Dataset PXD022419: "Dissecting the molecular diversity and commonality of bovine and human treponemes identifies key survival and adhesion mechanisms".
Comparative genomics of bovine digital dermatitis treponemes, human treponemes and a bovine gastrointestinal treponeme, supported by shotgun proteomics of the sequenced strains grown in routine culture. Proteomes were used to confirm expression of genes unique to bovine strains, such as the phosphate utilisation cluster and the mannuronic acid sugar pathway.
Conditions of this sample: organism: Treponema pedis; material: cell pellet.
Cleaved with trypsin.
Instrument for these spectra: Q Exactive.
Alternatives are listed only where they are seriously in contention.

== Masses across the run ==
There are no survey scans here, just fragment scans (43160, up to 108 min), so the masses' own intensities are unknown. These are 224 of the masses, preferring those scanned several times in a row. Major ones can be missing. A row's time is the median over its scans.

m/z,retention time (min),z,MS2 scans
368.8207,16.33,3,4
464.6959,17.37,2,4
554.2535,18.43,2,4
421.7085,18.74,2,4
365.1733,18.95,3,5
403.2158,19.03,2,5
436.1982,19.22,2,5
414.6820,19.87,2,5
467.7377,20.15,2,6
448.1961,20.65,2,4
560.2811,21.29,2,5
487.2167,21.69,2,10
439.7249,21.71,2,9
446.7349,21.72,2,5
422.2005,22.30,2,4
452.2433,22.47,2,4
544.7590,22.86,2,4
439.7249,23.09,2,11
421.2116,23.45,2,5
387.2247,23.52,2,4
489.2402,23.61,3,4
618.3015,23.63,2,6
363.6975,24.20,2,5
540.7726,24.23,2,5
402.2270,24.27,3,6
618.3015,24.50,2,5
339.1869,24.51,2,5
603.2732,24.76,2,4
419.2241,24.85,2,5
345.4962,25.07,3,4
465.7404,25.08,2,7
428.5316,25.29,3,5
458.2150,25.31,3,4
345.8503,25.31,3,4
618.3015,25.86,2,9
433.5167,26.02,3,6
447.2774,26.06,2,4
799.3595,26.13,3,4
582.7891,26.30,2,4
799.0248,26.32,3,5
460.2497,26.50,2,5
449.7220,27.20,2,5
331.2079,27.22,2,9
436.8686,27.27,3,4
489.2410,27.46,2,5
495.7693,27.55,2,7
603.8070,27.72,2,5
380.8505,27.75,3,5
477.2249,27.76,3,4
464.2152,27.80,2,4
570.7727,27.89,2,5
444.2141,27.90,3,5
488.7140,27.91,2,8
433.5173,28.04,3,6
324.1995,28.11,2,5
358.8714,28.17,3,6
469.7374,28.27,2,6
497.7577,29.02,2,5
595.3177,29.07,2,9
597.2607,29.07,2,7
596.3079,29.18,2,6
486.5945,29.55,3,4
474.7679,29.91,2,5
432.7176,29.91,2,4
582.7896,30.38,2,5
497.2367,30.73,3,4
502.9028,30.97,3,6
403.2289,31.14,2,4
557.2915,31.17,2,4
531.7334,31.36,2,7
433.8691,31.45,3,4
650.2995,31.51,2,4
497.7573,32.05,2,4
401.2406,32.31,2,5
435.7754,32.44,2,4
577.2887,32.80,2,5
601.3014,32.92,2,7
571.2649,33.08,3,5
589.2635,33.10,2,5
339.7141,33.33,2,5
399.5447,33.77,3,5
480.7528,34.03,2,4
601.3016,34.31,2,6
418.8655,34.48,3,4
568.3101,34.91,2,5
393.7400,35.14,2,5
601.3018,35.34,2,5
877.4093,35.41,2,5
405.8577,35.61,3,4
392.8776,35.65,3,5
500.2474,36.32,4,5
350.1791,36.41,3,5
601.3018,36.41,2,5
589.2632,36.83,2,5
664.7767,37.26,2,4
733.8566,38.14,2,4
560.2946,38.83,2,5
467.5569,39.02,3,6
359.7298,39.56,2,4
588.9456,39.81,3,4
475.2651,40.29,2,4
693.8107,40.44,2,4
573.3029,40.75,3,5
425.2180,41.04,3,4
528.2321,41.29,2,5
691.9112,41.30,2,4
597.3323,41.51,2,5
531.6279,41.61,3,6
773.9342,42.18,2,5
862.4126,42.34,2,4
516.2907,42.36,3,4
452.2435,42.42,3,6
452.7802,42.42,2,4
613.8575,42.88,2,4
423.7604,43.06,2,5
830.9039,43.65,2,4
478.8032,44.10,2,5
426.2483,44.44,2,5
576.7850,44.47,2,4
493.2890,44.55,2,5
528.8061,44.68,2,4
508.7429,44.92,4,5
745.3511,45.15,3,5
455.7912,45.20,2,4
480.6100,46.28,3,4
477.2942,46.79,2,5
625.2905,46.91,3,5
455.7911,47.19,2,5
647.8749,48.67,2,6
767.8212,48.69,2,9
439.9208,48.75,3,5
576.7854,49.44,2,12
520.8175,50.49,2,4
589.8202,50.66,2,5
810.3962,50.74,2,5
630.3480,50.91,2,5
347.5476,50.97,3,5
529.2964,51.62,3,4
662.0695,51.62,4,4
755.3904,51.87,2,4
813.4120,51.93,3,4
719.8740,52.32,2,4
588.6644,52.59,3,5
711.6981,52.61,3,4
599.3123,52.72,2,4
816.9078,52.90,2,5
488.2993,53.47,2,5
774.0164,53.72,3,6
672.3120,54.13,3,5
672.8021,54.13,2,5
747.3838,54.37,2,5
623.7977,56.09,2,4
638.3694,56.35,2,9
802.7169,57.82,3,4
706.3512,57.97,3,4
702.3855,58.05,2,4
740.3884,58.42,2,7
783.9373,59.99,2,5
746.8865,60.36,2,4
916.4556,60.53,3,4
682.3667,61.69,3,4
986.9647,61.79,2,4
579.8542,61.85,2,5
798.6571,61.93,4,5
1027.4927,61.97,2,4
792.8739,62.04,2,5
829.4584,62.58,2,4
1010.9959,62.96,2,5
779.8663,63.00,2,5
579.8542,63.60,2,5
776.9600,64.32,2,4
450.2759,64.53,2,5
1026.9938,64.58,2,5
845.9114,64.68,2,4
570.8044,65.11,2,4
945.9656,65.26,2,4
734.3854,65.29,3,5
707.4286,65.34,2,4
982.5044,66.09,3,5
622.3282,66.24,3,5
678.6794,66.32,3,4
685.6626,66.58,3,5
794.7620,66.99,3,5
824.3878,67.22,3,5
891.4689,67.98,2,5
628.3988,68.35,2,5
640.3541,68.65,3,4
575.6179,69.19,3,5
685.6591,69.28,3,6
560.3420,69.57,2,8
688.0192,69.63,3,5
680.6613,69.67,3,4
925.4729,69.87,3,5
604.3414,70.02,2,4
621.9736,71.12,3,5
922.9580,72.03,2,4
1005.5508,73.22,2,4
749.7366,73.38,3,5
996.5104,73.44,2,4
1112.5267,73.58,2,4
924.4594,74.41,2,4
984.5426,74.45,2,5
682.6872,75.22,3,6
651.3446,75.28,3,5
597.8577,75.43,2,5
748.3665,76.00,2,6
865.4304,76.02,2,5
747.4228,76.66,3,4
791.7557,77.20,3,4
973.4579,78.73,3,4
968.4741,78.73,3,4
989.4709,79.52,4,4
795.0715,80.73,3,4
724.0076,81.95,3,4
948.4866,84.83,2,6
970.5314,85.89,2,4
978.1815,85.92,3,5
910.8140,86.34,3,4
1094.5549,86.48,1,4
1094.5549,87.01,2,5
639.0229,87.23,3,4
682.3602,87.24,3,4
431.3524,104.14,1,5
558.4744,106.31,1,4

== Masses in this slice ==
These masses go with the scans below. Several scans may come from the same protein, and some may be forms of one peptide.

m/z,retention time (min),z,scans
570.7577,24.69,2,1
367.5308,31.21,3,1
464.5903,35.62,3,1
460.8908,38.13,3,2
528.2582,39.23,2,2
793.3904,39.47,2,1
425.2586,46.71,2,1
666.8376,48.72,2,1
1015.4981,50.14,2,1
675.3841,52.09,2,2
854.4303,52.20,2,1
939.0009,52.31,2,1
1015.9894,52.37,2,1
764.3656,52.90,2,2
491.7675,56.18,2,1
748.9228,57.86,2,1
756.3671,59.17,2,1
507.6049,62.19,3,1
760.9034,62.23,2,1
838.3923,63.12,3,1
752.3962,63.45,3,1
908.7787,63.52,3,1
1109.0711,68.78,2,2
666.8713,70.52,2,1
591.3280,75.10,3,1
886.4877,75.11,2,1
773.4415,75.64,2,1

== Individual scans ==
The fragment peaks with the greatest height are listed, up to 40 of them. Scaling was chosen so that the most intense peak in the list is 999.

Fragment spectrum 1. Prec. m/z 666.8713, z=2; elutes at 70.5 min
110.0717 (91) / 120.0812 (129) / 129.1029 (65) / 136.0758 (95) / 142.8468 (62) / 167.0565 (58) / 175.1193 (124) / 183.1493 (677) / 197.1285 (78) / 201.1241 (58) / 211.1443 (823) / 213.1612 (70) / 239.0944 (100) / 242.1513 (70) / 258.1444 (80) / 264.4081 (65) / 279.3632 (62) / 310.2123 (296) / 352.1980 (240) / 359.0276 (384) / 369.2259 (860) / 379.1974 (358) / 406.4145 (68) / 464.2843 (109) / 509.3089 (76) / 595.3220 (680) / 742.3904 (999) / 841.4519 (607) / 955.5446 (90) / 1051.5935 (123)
Leading candidate: [-17.0265]-QAVPLVFPEPPR, probability 0.99
Ion assignments:
120.0812 immonium F
175.1193 y1
183.1493 internal PL-CO
197.1285 internal VP
211.1443 internal PL
213.1612 internal LV
310.2123 internal VPL
352.1980 y3-NH3
369.2259 y3
379.1974 b4
595.3220 y5
742.3904 y6
841.4519 y7
1051.5935 y9

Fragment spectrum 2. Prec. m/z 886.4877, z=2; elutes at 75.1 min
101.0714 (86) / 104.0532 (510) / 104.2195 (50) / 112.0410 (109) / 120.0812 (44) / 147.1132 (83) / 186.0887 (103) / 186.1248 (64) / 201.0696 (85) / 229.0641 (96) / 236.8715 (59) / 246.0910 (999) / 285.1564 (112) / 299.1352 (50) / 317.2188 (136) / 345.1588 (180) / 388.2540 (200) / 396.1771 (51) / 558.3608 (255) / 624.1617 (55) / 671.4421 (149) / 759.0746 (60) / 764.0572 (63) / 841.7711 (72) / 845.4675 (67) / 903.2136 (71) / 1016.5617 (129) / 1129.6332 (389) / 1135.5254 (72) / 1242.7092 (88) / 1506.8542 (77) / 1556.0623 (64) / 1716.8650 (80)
Leading candidate: MNVGQILESELGLAGLK, probability 0.99
Ion assignments:
101.0714 immonium Q
104.0532 immonium M
147.1132 y1
186.0887 internal GQ
229.0641 b2-NH3
246.0910 b2
285.1564 internal VGQ
317.2188 y3
345.1588 b3
388.2540 y4
558.3608 y6
671.4421 y7
1016.5617 y10
1129.6332 y11
1242.7092 y12

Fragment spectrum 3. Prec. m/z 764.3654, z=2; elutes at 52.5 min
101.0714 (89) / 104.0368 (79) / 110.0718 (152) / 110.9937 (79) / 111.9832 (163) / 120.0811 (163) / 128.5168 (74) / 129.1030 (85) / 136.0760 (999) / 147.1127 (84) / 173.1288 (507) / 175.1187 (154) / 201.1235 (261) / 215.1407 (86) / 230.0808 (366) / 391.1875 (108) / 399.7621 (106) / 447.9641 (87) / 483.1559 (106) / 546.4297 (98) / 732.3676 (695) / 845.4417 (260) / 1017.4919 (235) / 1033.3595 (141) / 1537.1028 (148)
Leading candidate: SIYM[+15.9949]GDIPLMTDR, probability 0.99
Ion assignments:
136.0760 immonium Y
173.1288 a2
175.1187 y1
201.1235 b2
391.1875 y3
732.3676 y6
845.4417 y7
1017.4919 y9

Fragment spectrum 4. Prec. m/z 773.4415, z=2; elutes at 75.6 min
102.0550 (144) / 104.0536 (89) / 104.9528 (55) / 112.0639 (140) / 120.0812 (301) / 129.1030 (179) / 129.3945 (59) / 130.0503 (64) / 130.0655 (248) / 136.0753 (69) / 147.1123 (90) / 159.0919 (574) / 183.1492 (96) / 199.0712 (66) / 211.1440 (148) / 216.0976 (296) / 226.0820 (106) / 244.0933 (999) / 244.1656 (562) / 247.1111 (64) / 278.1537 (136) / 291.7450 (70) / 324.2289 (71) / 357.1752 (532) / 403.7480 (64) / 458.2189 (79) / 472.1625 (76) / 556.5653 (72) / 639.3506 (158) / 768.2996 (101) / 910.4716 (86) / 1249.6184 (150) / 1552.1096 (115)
Leading candidate: NEILNPLITFIMK, probability 0.90
Ion assignments:
102.0550 immonium E
104.0536 immonium M
120.0812 immonium F
129.1030 y1-H2O
147.1123 y1
183.1492 internal PL-CO
211.1440 internal PL
216.0976 a2
226.0820 b2-H2O
244.0933 b2
278.1537 y2
324.2289 internal PLI
357.1752 b3
639.3506 y5

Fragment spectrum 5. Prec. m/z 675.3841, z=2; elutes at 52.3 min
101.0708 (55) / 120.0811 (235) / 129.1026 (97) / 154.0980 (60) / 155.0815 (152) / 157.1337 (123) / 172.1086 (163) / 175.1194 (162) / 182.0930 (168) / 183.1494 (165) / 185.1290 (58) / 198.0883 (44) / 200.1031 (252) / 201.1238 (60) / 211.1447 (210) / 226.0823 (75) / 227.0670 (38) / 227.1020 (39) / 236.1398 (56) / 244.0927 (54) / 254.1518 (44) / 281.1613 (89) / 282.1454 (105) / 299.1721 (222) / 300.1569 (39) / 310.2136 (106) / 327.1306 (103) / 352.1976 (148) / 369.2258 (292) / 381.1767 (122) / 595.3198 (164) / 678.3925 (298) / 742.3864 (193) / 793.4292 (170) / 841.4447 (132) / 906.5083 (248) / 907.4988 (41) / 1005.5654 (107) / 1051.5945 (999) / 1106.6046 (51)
Against scan 1, the neutral mass is about 17.03 Da heavier. Recurring here: that scan's y1, y3, y5, y6 and y9.
Leading candidate: QAVPLVFPEPPR, probability 0.99
Ion assignments:
101.0708 a1
120.0811 immonium F
172.1086 a2
175.1194 y1
182.0930 b2-H2O
183.1494 internal PL-CO
200.1031 b2
211.1447 internal PL
227.1020 internal PE
281.1613 b3-H2O
282.1454 b3-NH3
299.1721 b3
310.2136 internal VPL
352.1976 y3-NH3
369.2258 y3
595.3198 y5
742.3864 y6
1051.5945 y9

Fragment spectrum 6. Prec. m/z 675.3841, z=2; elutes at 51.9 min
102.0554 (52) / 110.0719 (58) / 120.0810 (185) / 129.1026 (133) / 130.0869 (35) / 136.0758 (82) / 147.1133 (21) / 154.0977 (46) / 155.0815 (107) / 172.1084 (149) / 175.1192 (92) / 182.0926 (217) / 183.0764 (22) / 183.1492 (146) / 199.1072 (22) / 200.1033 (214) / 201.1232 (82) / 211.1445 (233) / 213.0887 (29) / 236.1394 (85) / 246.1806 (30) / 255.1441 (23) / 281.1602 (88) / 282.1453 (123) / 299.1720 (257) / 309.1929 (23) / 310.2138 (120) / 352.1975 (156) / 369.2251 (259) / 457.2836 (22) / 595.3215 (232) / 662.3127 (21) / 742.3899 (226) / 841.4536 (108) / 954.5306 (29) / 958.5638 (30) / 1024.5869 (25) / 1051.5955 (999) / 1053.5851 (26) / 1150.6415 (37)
The same precursor as scan 5 and at about the same time. Recurring here: scan 5's b2, b3, y1, y3, y5, y6 and y9.
Leading candidate: QAVPLVFPEPPR, probability 0.99
Ion assignments:
102.0554 immonium E
120.0810 immonium F
172.1084 a2
175.1192 y1
182.0926 b2-H2O
183.0764 b2-NH3
183.1492 internal PL-CO
200.1033 b2
211.1445 internal PL
255.1441 y2-NH3
281.1602 b3-H2O
282.1453 b3-NH3
299.1720 b3
310.2138 internal VPL
352.1975 y3-NH3
369.2251 y3
457.2836 internal PLVF
595.3215 y5
742.3899 y6
841.4536 y7
1051.5955 y9

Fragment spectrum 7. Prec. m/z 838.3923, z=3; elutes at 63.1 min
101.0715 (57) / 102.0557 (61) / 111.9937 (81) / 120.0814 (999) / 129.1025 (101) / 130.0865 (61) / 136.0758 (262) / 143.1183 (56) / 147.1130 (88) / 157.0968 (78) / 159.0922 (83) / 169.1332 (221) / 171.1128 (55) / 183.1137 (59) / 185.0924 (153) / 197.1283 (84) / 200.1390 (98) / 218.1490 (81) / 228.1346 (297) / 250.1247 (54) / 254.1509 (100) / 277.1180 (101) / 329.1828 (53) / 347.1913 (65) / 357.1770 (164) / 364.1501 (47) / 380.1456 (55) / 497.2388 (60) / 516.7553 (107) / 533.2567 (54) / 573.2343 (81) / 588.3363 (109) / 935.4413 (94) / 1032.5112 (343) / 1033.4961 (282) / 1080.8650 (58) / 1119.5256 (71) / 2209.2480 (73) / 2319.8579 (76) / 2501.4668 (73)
Leading candidate: LNEWYESPVFESPSMEQIEAK, probability 0.90
Ion assignments:
101.0715 immonium Q
102.0557 immonium E
120.0814 immonium F
129.1025 y1-H2O
130.0865 y1-NH3
136.0758 immonium Y
147.1130 y1
157.0968 internal SP-CO
159.0922 immonium W
169.1332 internal PV-CO
185.0924 internal SP
197.1283 internal PV
200.1390 a2
218.1490 y2
228.1346 b2
277.1180 internal FE
329.1828 a3
347.1913 y3
357.1770 b3
364.1501 internal FES
380.1456 internal YES
516.7553 y9^2
573.2343 internal PSMEQ
588.3363 y5
935.4413 y8
1032.5112 y9
1119.5256 y10

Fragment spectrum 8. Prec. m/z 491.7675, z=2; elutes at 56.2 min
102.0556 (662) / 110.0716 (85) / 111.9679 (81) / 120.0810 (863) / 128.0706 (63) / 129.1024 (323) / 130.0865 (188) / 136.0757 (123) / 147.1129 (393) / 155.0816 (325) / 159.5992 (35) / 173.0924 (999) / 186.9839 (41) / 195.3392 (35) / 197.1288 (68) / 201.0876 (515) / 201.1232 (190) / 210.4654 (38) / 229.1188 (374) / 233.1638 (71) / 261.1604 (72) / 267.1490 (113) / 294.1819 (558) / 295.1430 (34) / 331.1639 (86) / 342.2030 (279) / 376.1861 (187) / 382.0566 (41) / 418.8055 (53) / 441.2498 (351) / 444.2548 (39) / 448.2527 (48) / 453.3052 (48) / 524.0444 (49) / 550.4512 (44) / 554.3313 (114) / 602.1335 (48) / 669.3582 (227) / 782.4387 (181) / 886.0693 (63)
Leading candidate: AEIDLFFK, probability 0.99
Ion assignments:
102.0556 immonium E
120.0810 immonium F
129.1024 y1-H2O
130.0865 y1-NH3
147.1129 y1
173.0924 a2
201.0876 b2
201.1232 internal ID-CO
229.1188 internal ID
233.1638 internal LF-CO
261.1604 internal LF
267.1490 internal FF-CO
294.1819 y2
295.1430 internal FF
342.2030 internal IDL
376.1861 internal DLF
441.2498 y3
554.3313 y4
669.3582 y5
782.4387 y6

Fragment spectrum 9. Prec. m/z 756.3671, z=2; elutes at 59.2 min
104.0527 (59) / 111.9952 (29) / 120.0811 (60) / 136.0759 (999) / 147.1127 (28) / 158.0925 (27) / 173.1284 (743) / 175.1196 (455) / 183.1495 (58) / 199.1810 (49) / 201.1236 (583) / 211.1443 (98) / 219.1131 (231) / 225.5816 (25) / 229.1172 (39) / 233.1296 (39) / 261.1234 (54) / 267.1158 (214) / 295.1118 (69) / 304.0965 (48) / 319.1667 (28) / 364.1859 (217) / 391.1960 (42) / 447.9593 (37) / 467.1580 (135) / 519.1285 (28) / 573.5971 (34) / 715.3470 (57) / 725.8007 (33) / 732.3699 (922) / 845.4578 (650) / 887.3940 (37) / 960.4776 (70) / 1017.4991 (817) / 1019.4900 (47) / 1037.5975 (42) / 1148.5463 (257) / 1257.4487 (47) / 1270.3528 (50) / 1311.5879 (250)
Relative to scan 3, this peptide measures about 16.00 Da lighter. The peaks in common include scan 3's b2, y1, y3, y6, y7 and y9.
Leading candidate: SIYMGDIPLMTDR, probability 0.99
Ion assignments:
104.0527 immonium M
136.0759 immonium Y
158.0925 y1-NH3
173.1284 a2
175.1196 y1
183.1495 internal IP-CO
201.1236 b2
211.1443 internal IP
229.1172 internal DI
267.1158 internal YM-CO
295.1118 internal YM
304.0965 internal MGD
364.1859 b3
391.1960 y3
467.1580 internal YMGD
715.3470 y6-NH3
732.3699 y6
845.4578 y7
960.4776 y8
1017.4991 y9
1148.5463 y10
1311.5879 y11

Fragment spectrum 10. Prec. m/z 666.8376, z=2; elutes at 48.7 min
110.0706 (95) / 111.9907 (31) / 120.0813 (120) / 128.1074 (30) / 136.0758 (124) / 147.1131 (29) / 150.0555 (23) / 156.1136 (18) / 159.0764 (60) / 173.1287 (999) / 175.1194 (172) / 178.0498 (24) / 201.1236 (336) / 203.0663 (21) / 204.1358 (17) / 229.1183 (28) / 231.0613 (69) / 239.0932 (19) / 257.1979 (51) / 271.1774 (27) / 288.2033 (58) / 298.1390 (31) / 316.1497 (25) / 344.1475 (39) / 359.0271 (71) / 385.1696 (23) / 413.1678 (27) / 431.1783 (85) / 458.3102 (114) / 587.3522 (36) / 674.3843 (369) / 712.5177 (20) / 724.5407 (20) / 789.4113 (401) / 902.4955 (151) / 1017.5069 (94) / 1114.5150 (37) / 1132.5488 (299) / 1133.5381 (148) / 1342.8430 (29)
Leading candidate: SLDDLDSEGIIR, probability 0.99
Ion assignments:
173.1287 a2
175.1194 y1
201.1236 b2
203.0663 internal DS
229.1183 internal LD
231.0613 internal DD
271.1774 y2-NH3
288.2033 y2
298.1390 b3-H2O
316.1497 b3
344.1475 internal LDD
413.1678 b4-H2O
431.1783 b4
458.3102 y4
587.3522 y5
674.3843 y6
789.4113 y7
902.4955 y8
1132.5488 y10

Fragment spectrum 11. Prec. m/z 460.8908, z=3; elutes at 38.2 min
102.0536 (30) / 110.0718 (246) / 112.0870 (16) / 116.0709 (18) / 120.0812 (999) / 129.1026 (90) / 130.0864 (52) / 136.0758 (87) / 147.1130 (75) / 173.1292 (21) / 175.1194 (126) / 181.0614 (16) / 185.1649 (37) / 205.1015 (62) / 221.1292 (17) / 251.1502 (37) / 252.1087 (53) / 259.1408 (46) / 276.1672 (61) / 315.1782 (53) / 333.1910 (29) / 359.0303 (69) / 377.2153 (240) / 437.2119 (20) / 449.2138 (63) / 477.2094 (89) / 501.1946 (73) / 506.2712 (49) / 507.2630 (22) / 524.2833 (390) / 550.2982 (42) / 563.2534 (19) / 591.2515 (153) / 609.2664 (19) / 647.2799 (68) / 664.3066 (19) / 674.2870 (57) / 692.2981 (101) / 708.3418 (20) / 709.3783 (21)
Leading candidate: EDLHNTFFTTR, probability 0.99
Ion assignments:
102.0536 a1
110.0718 immonium H
112.0870 immonium R-NH3
120.0812 immonium F
175.1194 y1
251.1502 internal LH
252.1087 internal HN
259.1408 y2-NH3
276.1672 y2
377.2153 y3
477.2094 b4-H2O
506.2712 y4-H2O
524.2833 y4
591.2515 b5-H2O
609.2664 b5
692.2981 b6-H2O

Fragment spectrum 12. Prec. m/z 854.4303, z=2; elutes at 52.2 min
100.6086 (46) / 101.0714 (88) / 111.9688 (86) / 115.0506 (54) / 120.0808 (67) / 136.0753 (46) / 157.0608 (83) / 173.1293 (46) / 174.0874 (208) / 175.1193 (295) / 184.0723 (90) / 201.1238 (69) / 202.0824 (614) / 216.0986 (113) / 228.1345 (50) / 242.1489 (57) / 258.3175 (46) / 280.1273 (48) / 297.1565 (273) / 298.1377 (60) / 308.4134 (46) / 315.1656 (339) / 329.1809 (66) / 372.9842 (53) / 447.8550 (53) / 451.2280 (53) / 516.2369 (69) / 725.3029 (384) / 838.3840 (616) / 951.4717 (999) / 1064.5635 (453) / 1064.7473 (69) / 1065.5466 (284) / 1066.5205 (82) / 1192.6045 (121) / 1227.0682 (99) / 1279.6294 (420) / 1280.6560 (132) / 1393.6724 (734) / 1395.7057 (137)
Leading candidate: NSLNSQIIINC[+57.0215]FER, probability 0.99
Ion assignments:
101.0714 immonium Q
120.0808 immonium F
173.1293 internal SL-CO
174.0874 a2
175.1193 y1
184.0723 b2-H2O
201.1238 internal SL
202.0824 b2
216.0986 internal SQ
228.1345 internal LN
242.1489 internal QI
297.1565 b3-H2O
298.1377 b3-NH3
315.1656 b3
329.1809 internal SQI
451.2280 y3
516.2369 b5
725.3029 y5
838.3840 y6
951.4717 y7
1064.5635 y8
1192.6045 y9
1279.6294 y10
1393.6724 y11

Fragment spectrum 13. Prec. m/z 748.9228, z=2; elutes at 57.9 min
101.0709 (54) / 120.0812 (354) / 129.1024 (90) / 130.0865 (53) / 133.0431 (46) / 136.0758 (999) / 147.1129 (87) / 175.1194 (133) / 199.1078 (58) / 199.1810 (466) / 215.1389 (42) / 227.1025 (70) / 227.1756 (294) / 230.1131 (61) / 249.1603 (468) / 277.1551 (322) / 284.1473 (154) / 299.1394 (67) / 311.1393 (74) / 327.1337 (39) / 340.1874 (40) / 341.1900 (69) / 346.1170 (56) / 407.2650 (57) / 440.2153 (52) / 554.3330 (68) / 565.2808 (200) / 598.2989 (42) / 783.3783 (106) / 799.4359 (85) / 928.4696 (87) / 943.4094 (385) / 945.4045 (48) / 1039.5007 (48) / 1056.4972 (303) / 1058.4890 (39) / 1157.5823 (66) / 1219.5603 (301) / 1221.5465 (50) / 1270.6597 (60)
Leading candidate: LILTQEGSTFFIK, probability 0.99
Ion assignments:
101.0709 immonium Q
120.0812 immonium F
129.1024 y1-H2O
130.0865 y1-NH3
147.1129 y1
199.1810 a2
227.1756 b2
407.2650 y3
554.3330 y4
799.4359 y7
928.4696 y8
1039.5007 y9-NH3
1157.5823 y10
1270.6597 y11
Another precursor seems to contribute: IYYIC[+57.0215]NAFFER (2+), giving y1 175.1194, b2 277.1551, b3 440.2153, y4 598.2989, y6 783.3783, y7 943.4094, y8 1056.4972, y9 1219.5603

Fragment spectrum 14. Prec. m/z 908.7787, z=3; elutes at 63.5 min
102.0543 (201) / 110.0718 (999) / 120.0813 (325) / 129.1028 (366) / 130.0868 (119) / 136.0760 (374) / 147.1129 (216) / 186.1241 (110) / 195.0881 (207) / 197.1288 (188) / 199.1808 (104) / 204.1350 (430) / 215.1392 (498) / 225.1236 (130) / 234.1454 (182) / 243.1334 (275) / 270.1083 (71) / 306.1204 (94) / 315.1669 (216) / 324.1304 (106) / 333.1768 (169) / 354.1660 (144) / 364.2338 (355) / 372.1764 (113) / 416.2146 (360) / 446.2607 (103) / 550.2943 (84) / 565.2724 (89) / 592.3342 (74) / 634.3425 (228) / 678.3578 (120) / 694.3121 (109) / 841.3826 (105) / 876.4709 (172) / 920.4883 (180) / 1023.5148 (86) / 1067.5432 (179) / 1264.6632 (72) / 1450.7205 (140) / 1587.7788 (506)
Leading candidate: EIEYLSAMDEDKYFIGQVSTAVSK isolated at M+1, probability 0.90
Ion assignments:
102.0543 a1
120.0813 immonium F
129.1028 y1-H2O
130.0868 y1-NH3
136.0760 immonium Y
147.1129 y1
215.1392 a2
225.1236 b2-H2O
234.1454 y2
243.1334 b2
315.1669 internal QVS
354.1660 b3-H2O
372.1764 b3
416.2146 internal QVST
592.3342 y6
876.4709 y9

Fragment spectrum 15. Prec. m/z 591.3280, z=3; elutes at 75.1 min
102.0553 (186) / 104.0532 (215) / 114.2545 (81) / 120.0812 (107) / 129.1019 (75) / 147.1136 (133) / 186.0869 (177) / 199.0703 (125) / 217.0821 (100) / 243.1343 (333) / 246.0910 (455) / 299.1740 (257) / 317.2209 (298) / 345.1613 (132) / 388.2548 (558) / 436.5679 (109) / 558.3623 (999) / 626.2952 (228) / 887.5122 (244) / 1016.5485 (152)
The same neutral mass as scan 2, in a different charge state and at about the same time. Recurring here: scan 2's b2, b3, y1, y3, y4, y6 and y10.
Leading candidate: MNVGQILESELGLAGLK, probability 0.99
Ion assignments:
102.0553 immonium E
104.0532 immonium M
129.1019 y1-H2O
147.1136 y1
186.0869 internal GQ
199.0703 internal ES-H2O
217.0821 internal ES
243.1343 internal LE
246.0910 b2
299.1740 internal GQI
317.2209 y3
345.1613 b3
388.2548 y4
558.3623 y6
626.2952 b6-NH3
887.5122 y9
1016.5485 y10

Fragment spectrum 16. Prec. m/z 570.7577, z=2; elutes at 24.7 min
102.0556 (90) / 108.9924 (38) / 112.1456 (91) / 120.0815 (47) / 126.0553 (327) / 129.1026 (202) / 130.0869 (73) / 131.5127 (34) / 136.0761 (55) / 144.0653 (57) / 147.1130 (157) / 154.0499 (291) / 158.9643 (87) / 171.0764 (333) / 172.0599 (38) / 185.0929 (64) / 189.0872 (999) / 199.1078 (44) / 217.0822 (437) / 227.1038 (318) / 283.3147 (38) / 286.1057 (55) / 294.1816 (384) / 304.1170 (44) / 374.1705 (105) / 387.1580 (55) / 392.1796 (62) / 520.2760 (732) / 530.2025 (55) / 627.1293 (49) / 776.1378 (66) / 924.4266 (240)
Leading candidate: SESDTTPEFK, probability 0.99
Ion assignments:
102.0556 immonium E
120.0815 immonium F
129.1026 y1-H2O
130.0869 y1-NH3
147.1130 y1
189.0872 a2
199.1078 internal TP
217.0822 b2
227.1038 internal PE
286.1057 b3-H2O
294.1816 y2
304.1170 b3
374.1705 internal PEF
520.2760 y4
924.4266 y8

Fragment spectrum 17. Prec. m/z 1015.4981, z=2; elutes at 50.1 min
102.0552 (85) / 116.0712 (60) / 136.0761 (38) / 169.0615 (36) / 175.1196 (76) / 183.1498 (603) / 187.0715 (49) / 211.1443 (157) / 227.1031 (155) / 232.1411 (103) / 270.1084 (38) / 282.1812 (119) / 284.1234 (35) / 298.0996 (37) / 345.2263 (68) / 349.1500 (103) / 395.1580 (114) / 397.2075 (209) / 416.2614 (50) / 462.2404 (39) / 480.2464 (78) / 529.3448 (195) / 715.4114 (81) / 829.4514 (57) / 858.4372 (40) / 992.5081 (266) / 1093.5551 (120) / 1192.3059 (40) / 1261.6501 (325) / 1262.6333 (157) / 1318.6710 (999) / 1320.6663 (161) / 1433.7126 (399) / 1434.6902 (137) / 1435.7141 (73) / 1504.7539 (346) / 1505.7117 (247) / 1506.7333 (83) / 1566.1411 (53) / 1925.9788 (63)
Leading candidate: EGEPIADGPATYNGELALGR, probability 0.99
Ion assignments:
102.0552 a1
136.0761 immonium Y
169.0615 b2-H2O
175.1196 y1
183.1498 internal PI-CO
187.0715 b2
211.1443 internal PI
227.1031 internal EP
232.1411 y2
270.1084 internal DGP
282.1812 internal PIA
284.1234 internal GEP
298.0996 b3-H2O
345.2263 y3
395.1580 b4-H2O
397.2075 internal GEPI
416.2614 y4
529.3448 y5
715.4114 y7
829.4514 y8
992.5081 y9
1093.5551 y10
1261.6501 y12
1318.6710 y13
1433.7126 y14
1504.7539 y15

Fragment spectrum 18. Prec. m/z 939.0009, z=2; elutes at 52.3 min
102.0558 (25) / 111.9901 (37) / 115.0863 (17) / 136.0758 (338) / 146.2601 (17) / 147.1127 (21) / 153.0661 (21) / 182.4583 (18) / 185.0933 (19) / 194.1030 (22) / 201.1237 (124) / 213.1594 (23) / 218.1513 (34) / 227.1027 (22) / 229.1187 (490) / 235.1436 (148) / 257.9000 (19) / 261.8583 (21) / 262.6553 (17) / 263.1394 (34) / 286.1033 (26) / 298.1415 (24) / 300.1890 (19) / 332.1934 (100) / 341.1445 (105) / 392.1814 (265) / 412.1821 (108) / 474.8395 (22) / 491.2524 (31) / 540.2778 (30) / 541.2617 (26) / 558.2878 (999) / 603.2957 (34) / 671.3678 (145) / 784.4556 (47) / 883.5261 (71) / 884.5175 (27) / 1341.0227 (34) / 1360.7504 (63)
Leading candidate: VEYVSSESIVIIPENAK, probability 0.99
Ion assignments:
102.0558 immonium E
136.0758 immonium Y
147.1127 y1
201.1237 a2
213.1594 internal IV
218.1513 y2
227.1027 internal PE
229.1187 b2
235.1436 internal YV-CO
263.1394 internal YV
332.1934 y3
341.1445 internal PEN
392.1814 b3
412.1821 internal PENA
491.2524 b4
540.2778 y5-H2O
541.2617 y5-NH3
558.2878 y5
671.3678 y6
784.4556 y7
883.5261 y8

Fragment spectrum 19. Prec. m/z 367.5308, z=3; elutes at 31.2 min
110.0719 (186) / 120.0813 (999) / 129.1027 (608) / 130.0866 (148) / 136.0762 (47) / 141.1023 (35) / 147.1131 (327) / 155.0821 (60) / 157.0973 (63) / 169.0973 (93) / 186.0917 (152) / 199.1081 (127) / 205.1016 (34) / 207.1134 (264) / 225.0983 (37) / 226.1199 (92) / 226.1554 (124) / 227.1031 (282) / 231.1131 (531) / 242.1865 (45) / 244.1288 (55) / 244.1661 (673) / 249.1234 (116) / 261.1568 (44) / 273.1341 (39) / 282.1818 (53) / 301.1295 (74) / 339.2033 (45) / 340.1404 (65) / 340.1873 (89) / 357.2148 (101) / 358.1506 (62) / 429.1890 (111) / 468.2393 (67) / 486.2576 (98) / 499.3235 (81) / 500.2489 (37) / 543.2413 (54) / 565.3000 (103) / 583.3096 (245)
Leading candidate: SPGVIFSHEK, probability 0.50; or HYGALQGLNK, probability 0.15
Ion assignments, assuming the first:
110.0719 immonium H
120.0813 immonium F
129.1027 y1-H2O
130.0866 y1-NH3
147.1131 y1
157.0973 a2
207.1134 y3^2
500.2489 y4

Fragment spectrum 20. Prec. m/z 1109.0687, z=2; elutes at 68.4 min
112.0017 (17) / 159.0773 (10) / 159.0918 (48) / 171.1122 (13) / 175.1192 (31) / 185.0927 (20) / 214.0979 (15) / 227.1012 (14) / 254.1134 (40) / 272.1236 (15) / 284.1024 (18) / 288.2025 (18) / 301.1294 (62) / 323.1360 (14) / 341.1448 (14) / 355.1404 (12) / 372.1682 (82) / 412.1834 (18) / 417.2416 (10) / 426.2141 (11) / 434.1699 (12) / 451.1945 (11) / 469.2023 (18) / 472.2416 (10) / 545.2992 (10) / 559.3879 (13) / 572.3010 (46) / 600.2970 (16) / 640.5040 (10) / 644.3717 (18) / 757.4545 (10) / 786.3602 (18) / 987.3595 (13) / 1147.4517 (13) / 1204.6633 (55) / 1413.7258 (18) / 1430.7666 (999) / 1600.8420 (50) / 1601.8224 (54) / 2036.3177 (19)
Leading candidate: GEPSSSAGIPESFNVLVQELR isolated at M+1, probability 0.90
Ion assignments:
159.0773 a2
171.1122 internal GI
175.1192 y1
185.0927 internal PS
227.1012 internal EP
254.1134 internal PSS-H2O
272.1236 internal PSS
288.2025 y2
417.2416 y3
545.2992 y4
644.3717 y5
757.4545 y6
786.3602 b9
1204.6633 y10
1413.7258 y12-NH3
1430.7666 y12
1600.8420 y14

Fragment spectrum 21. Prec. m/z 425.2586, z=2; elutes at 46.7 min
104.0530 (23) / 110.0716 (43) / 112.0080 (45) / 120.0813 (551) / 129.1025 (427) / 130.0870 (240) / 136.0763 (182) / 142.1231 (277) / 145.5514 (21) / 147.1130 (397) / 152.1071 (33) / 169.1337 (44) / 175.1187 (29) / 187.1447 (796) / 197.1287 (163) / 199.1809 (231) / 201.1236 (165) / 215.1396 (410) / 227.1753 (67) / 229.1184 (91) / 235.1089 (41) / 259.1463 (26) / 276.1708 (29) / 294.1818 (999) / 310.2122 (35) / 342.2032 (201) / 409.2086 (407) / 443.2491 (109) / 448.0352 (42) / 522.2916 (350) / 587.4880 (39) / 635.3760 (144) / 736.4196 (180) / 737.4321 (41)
Leading candidate: ITIIDFK, probability 0.99
Ion assignments:
120.0813 immonium F
129.1025 y1-H2O
130.0870 y1-NH3
147.1130 y1
187.1447 a2
197.1287 b2-H2O
199.1809 internal II-CO
201.1236 internal ID-CO
215.1396 b2
227.1753 internal II
229.1184 internal ID
276.1708 y2-H2O
294.1818 y2
310.2122 b3-H2O
342.2032 internal IID
409.2086 y3
443.2491 internal TIID
522.2916 y4
635.3760 y5
736.4196 y6

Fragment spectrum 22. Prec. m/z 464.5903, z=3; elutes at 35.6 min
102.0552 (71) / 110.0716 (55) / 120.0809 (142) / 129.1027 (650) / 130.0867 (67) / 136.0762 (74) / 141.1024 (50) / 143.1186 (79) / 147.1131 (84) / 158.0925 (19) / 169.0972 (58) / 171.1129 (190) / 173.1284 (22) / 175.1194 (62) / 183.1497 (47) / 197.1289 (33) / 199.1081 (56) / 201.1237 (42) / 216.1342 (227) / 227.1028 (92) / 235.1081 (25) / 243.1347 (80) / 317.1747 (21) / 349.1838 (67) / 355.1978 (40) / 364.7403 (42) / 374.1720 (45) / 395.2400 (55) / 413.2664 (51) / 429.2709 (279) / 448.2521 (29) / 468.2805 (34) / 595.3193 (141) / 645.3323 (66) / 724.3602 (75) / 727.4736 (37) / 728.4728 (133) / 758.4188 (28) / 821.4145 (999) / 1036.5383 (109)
Leading candidate: IEISKPEFVSSR, probability 0.99
Ion assignments:
102.0552 immonium E
120.0809 immonium F
158.0925 y1-NH3
175.1194 y1
243.1347 b2
349.1838 y3
355.1978 internal KPE
374.1720 internal PEF
448.2521 y4
595.3193 y5
724.3602 y6
821.4145 y7
1036.5383 y9

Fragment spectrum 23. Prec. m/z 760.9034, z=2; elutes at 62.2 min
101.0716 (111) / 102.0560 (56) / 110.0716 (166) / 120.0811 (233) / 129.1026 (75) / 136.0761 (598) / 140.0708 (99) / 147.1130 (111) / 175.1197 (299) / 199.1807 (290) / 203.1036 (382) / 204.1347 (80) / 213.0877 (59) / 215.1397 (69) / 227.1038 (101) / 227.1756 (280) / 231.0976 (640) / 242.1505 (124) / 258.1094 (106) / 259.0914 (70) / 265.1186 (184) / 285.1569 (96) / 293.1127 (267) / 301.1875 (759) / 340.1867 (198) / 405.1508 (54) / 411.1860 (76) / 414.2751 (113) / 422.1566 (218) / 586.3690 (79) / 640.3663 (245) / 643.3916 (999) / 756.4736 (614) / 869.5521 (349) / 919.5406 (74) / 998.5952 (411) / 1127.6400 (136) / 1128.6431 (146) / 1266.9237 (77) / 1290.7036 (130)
Leading candidate: TEYEELIGQVLAR, probability 0.99
Ion assignments:
101.0716 immonium Q
102.0560 immonium E
136.0761 immonium Y
175.1197 y1
199.1807 internal LI-CO
203.1036 a2
213.0877 b2-H2O
227.1756 internal LI
231.0976 b2
259.0914 internal EE
265.1186 internal EY-CO
285.1569 internal GQV
293.1127 internal EY
422.1566 internal EYE
586.3690 y5
643.3916 y6
756.4736 y7
869.5521 y8
998.5952 y9
1127.6400 y10
1128.6431 y10+i
1290.7036 y11

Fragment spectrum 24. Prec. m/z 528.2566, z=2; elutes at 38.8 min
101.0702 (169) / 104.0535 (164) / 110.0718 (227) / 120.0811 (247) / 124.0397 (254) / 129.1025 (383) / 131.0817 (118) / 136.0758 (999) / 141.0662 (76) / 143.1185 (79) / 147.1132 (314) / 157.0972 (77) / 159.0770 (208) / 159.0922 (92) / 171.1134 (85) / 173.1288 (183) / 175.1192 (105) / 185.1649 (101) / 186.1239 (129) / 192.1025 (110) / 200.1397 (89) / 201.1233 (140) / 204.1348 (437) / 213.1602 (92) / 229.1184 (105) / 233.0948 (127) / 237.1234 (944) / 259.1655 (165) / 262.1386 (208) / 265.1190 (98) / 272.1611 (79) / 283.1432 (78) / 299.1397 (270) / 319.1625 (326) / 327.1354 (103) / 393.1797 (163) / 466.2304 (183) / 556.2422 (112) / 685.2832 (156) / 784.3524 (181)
Leading candidate: TGLVEYMDK, probability 0.99
Ion assignments:
104.0535 immonium M
129.1025 y1-H2O
131.0817 a2
136.0758 immonium Y
141.0662 b2-H2O
147.1132 y1
159.0770 b2
262.1386 y2
272.1611 b3
393.1797 y3
556.2422 y4
685.2832 y5
784.3524 y6

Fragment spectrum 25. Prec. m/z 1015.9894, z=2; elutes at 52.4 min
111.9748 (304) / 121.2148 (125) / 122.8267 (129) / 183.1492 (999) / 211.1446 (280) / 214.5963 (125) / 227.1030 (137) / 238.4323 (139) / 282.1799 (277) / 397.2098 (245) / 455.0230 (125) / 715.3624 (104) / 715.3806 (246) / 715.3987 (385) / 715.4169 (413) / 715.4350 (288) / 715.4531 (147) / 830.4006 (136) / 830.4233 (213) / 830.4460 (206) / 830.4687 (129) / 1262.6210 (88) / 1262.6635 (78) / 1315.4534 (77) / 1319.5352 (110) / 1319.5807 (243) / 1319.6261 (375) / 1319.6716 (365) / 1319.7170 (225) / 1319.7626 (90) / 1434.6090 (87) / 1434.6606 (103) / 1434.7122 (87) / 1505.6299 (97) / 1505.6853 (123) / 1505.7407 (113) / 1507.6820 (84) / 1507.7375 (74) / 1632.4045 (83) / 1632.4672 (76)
Compared with scan 17, this peptide measures about 0.98 Da heavier. Shared peaks include scan 17's y7. Shifted by that mass: that scan's y8 to 830.4460, y13 to 1319.6716, y14 to 1434.7122, y15 to 1505.7407.
Leading candidate: EGEPIADGPATYN[+0.9840]GELALGR, probability 0.90
Ion assignments:
715.4169 y7
830.4460 y8
1262.6635 y12
1319.6716 y13
1434.7122 y14
1505.7407 y15

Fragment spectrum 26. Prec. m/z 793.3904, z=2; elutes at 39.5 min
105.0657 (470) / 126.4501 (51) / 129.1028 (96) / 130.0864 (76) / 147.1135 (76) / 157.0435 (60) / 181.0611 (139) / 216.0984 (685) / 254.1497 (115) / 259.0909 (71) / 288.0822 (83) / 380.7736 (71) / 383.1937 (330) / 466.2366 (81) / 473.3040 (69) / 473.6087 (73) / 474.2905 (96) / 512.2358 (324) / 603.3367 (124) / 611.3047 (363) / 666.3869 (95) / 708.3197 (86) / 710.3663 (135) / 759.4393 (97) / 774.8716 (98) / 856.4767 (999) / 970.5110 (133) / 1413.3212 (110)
Leading candidate: SQGDDLNPGVEEVVK, probability 0.99
Ion assignments:
129.1028 y1-H2O
130.0864 y1-NH3
147.1135 y1
216.0984 b2
254.1497 internal PGV
259.0909 internal EE
288.0822 internal GDD
383.1937 internal PGVE
474.2905 y4
512.2358 internal PGVEE
603.3367 y5
611.3047 internal PGVEEV
759.4393 y7
856.4767 y8
970.5110 y9

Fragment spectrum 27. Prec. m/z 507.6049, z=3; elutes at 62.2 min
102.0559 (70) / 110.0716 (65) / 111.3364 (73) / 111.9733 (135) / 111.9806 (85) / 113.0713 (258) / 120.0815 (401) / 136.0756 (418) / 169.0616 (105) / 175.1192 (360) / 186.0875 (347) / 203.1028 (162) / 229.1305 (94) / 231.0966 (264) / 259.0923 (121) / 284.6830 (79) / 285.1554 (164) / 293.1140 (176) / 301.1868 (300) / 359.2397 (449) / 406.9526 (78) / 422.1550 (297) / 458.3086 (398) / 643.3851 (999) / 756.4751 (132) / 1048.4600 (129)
The same neutral mass as scan 23, in a different charge state and at about the same time. Shared peaks include that scan's b2, y1, y6 and y7.
Leading candidate: TEYEELIGQVLAR, probability 0.99
Ion assignments:
102.0559 immonium E
136.0756 immonium Y
175.1192 y1
186.0875 internal GQ
203.1028 a2
229.1305 y2-NH3
231.0966 b2
259.0923 internal EE
285.1554 internal GQV
293.1140 internal EY
359.2397 y3
422.1550 internal EYE
458.3086 y4
643.3851 y6
756.4751 y7

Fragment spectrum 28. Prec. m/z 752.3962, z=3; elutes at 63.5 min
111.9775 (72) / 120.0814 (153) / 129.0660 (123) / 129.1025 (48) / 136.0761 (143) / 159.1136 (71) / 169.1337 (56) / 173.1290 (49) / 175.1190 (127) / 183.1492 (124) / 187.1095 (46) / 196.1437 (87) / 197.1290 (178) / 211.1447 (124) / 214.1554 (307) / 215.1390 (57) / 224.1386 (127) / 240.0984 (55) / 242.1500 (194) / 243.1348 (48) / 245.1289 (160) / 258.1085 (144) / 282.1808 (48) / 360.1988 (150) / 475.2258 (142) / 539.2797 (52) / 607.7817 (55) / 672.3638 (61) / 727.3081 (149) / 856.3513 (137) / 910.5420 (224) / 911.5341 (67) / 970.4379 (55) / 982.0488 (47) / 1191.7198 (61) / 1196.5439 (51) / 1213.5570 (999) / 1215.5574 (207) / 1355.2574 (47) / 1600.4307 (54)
Leading candidate: QIISVSTSLIPFLEHDDANR, probability 0.90
Ion assignments:
120.0814 immonium F
159.1136 internal SV-CO
175.1190 y1
183.1492 internal IP-CO
187.1095 internal SV
211.1447 internal IP
214.1554 a2
215.1390 internal LE-CO
224.1386 b2-H2O
242.1500 b2
243.1348 internal LE
245.1289 internal PF
360.1988 y3
475.2258 y4
727.3081 y6
856.3513 y7
1213.5570 y10

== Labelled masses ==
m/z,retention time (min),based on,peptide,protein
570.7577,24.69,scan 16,SESDTTPEFK,rpoB
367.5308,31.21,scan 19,SPGVIFSHEK (only a guess),"rpoB, if the peptide is right"
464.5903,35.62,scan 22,IEISKPEFVSSR,Uncharacterized protein (S5ZJE0)
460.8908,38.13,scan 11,EDLHNTFFTTR,rpoB
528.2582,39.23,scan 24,TGLVEYMDK,Uncharacterized protein (S5ZJE0)
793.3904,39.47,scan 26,SQGDDLNPGVEEVVK,rpoB
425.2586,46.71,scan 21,ITIIDFK,rpoB
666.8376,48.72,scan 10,SLDDLDSEGIIR,rpoB
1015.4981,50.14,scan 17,EGEPIADGPATYNGELALGR,rpoB
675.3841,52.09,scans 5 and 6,QAVPLVFPEPPR,rpoB
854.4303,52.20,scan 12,NSLNSQIIINC[+57.0215]FER,rpoB
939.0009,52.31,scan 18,VEYVSSESIVIIPENAK,rpoB
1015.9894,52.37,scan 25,EGEPIADGPATYN[+0.9840]GELALGR,rpoB
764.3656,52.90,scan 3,SIYM[+15.9949]GDIPLMTDR,rpoB
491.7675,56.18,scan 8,AEIDLFFK,rpoB
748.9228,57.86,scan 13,LILTQEGSTFFIK,Uncharacterized protein (S5ZJE0)
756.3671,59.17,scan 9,SIYMGDIPLMTDR,rpoB
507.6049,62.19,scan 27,TEYEELIGQVLAR,rpoB
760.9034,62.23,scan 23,TEYEELIGQVLAR,rpoB
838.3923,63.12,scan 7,LNEWYESPVFESPSMEQIEAK,rpoB
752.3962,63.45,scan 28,QIISVSTSLIPFLEHDDANR,rpoB
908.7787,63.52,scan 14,EIEYLSAMDEDKYFIGQVSTAVSK isolated at M+1,rpoB
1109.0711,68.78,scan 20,GEPSSSAGIPESFNVLVQELR isolated at M+1,rpoB
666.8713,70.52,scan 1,[-17.0265]-QAVPLVFPEPPR,rpoB
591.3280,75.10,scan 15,MNVGQILESELGLAGLK,rpoB
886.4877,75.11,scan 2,MNVGQILESELGLAGLK,rpoB
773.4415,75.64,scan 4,NEILNPLITFIMK,Uncharacterized protein (S5ZJE0)

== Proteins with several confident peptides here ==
- Scans 1, 2, 3, 5, 6, 7, 8, 9, 10, 11, 12, 14, 15, 16, 17, 18, 20, 21, 23, 25, 26, 27 and 28: 17 peptides of DNA-directed RNA polymerase subunit beta (rpoB, S6A7Z5, Treponema pedis). These scans cover residues 123-130, 139-151, 249-261, 298-304, 307-320, 361-371, 580-603, 637-656, 666-677, 702-718, 754-773, 836-847, 866-875, 912-926, 982-1019 and 1132-1152 of its 1187 residues. Scan 19 may belong here too.
- Scans 4, 13, 22 and 24: 4 peptides of Uncharacterized protein (TPE_0156, S5ZJE0, Treponema pedis). These scans cover residues 31-43, 84-95, 167-179 and 228-236 of its 401 residues.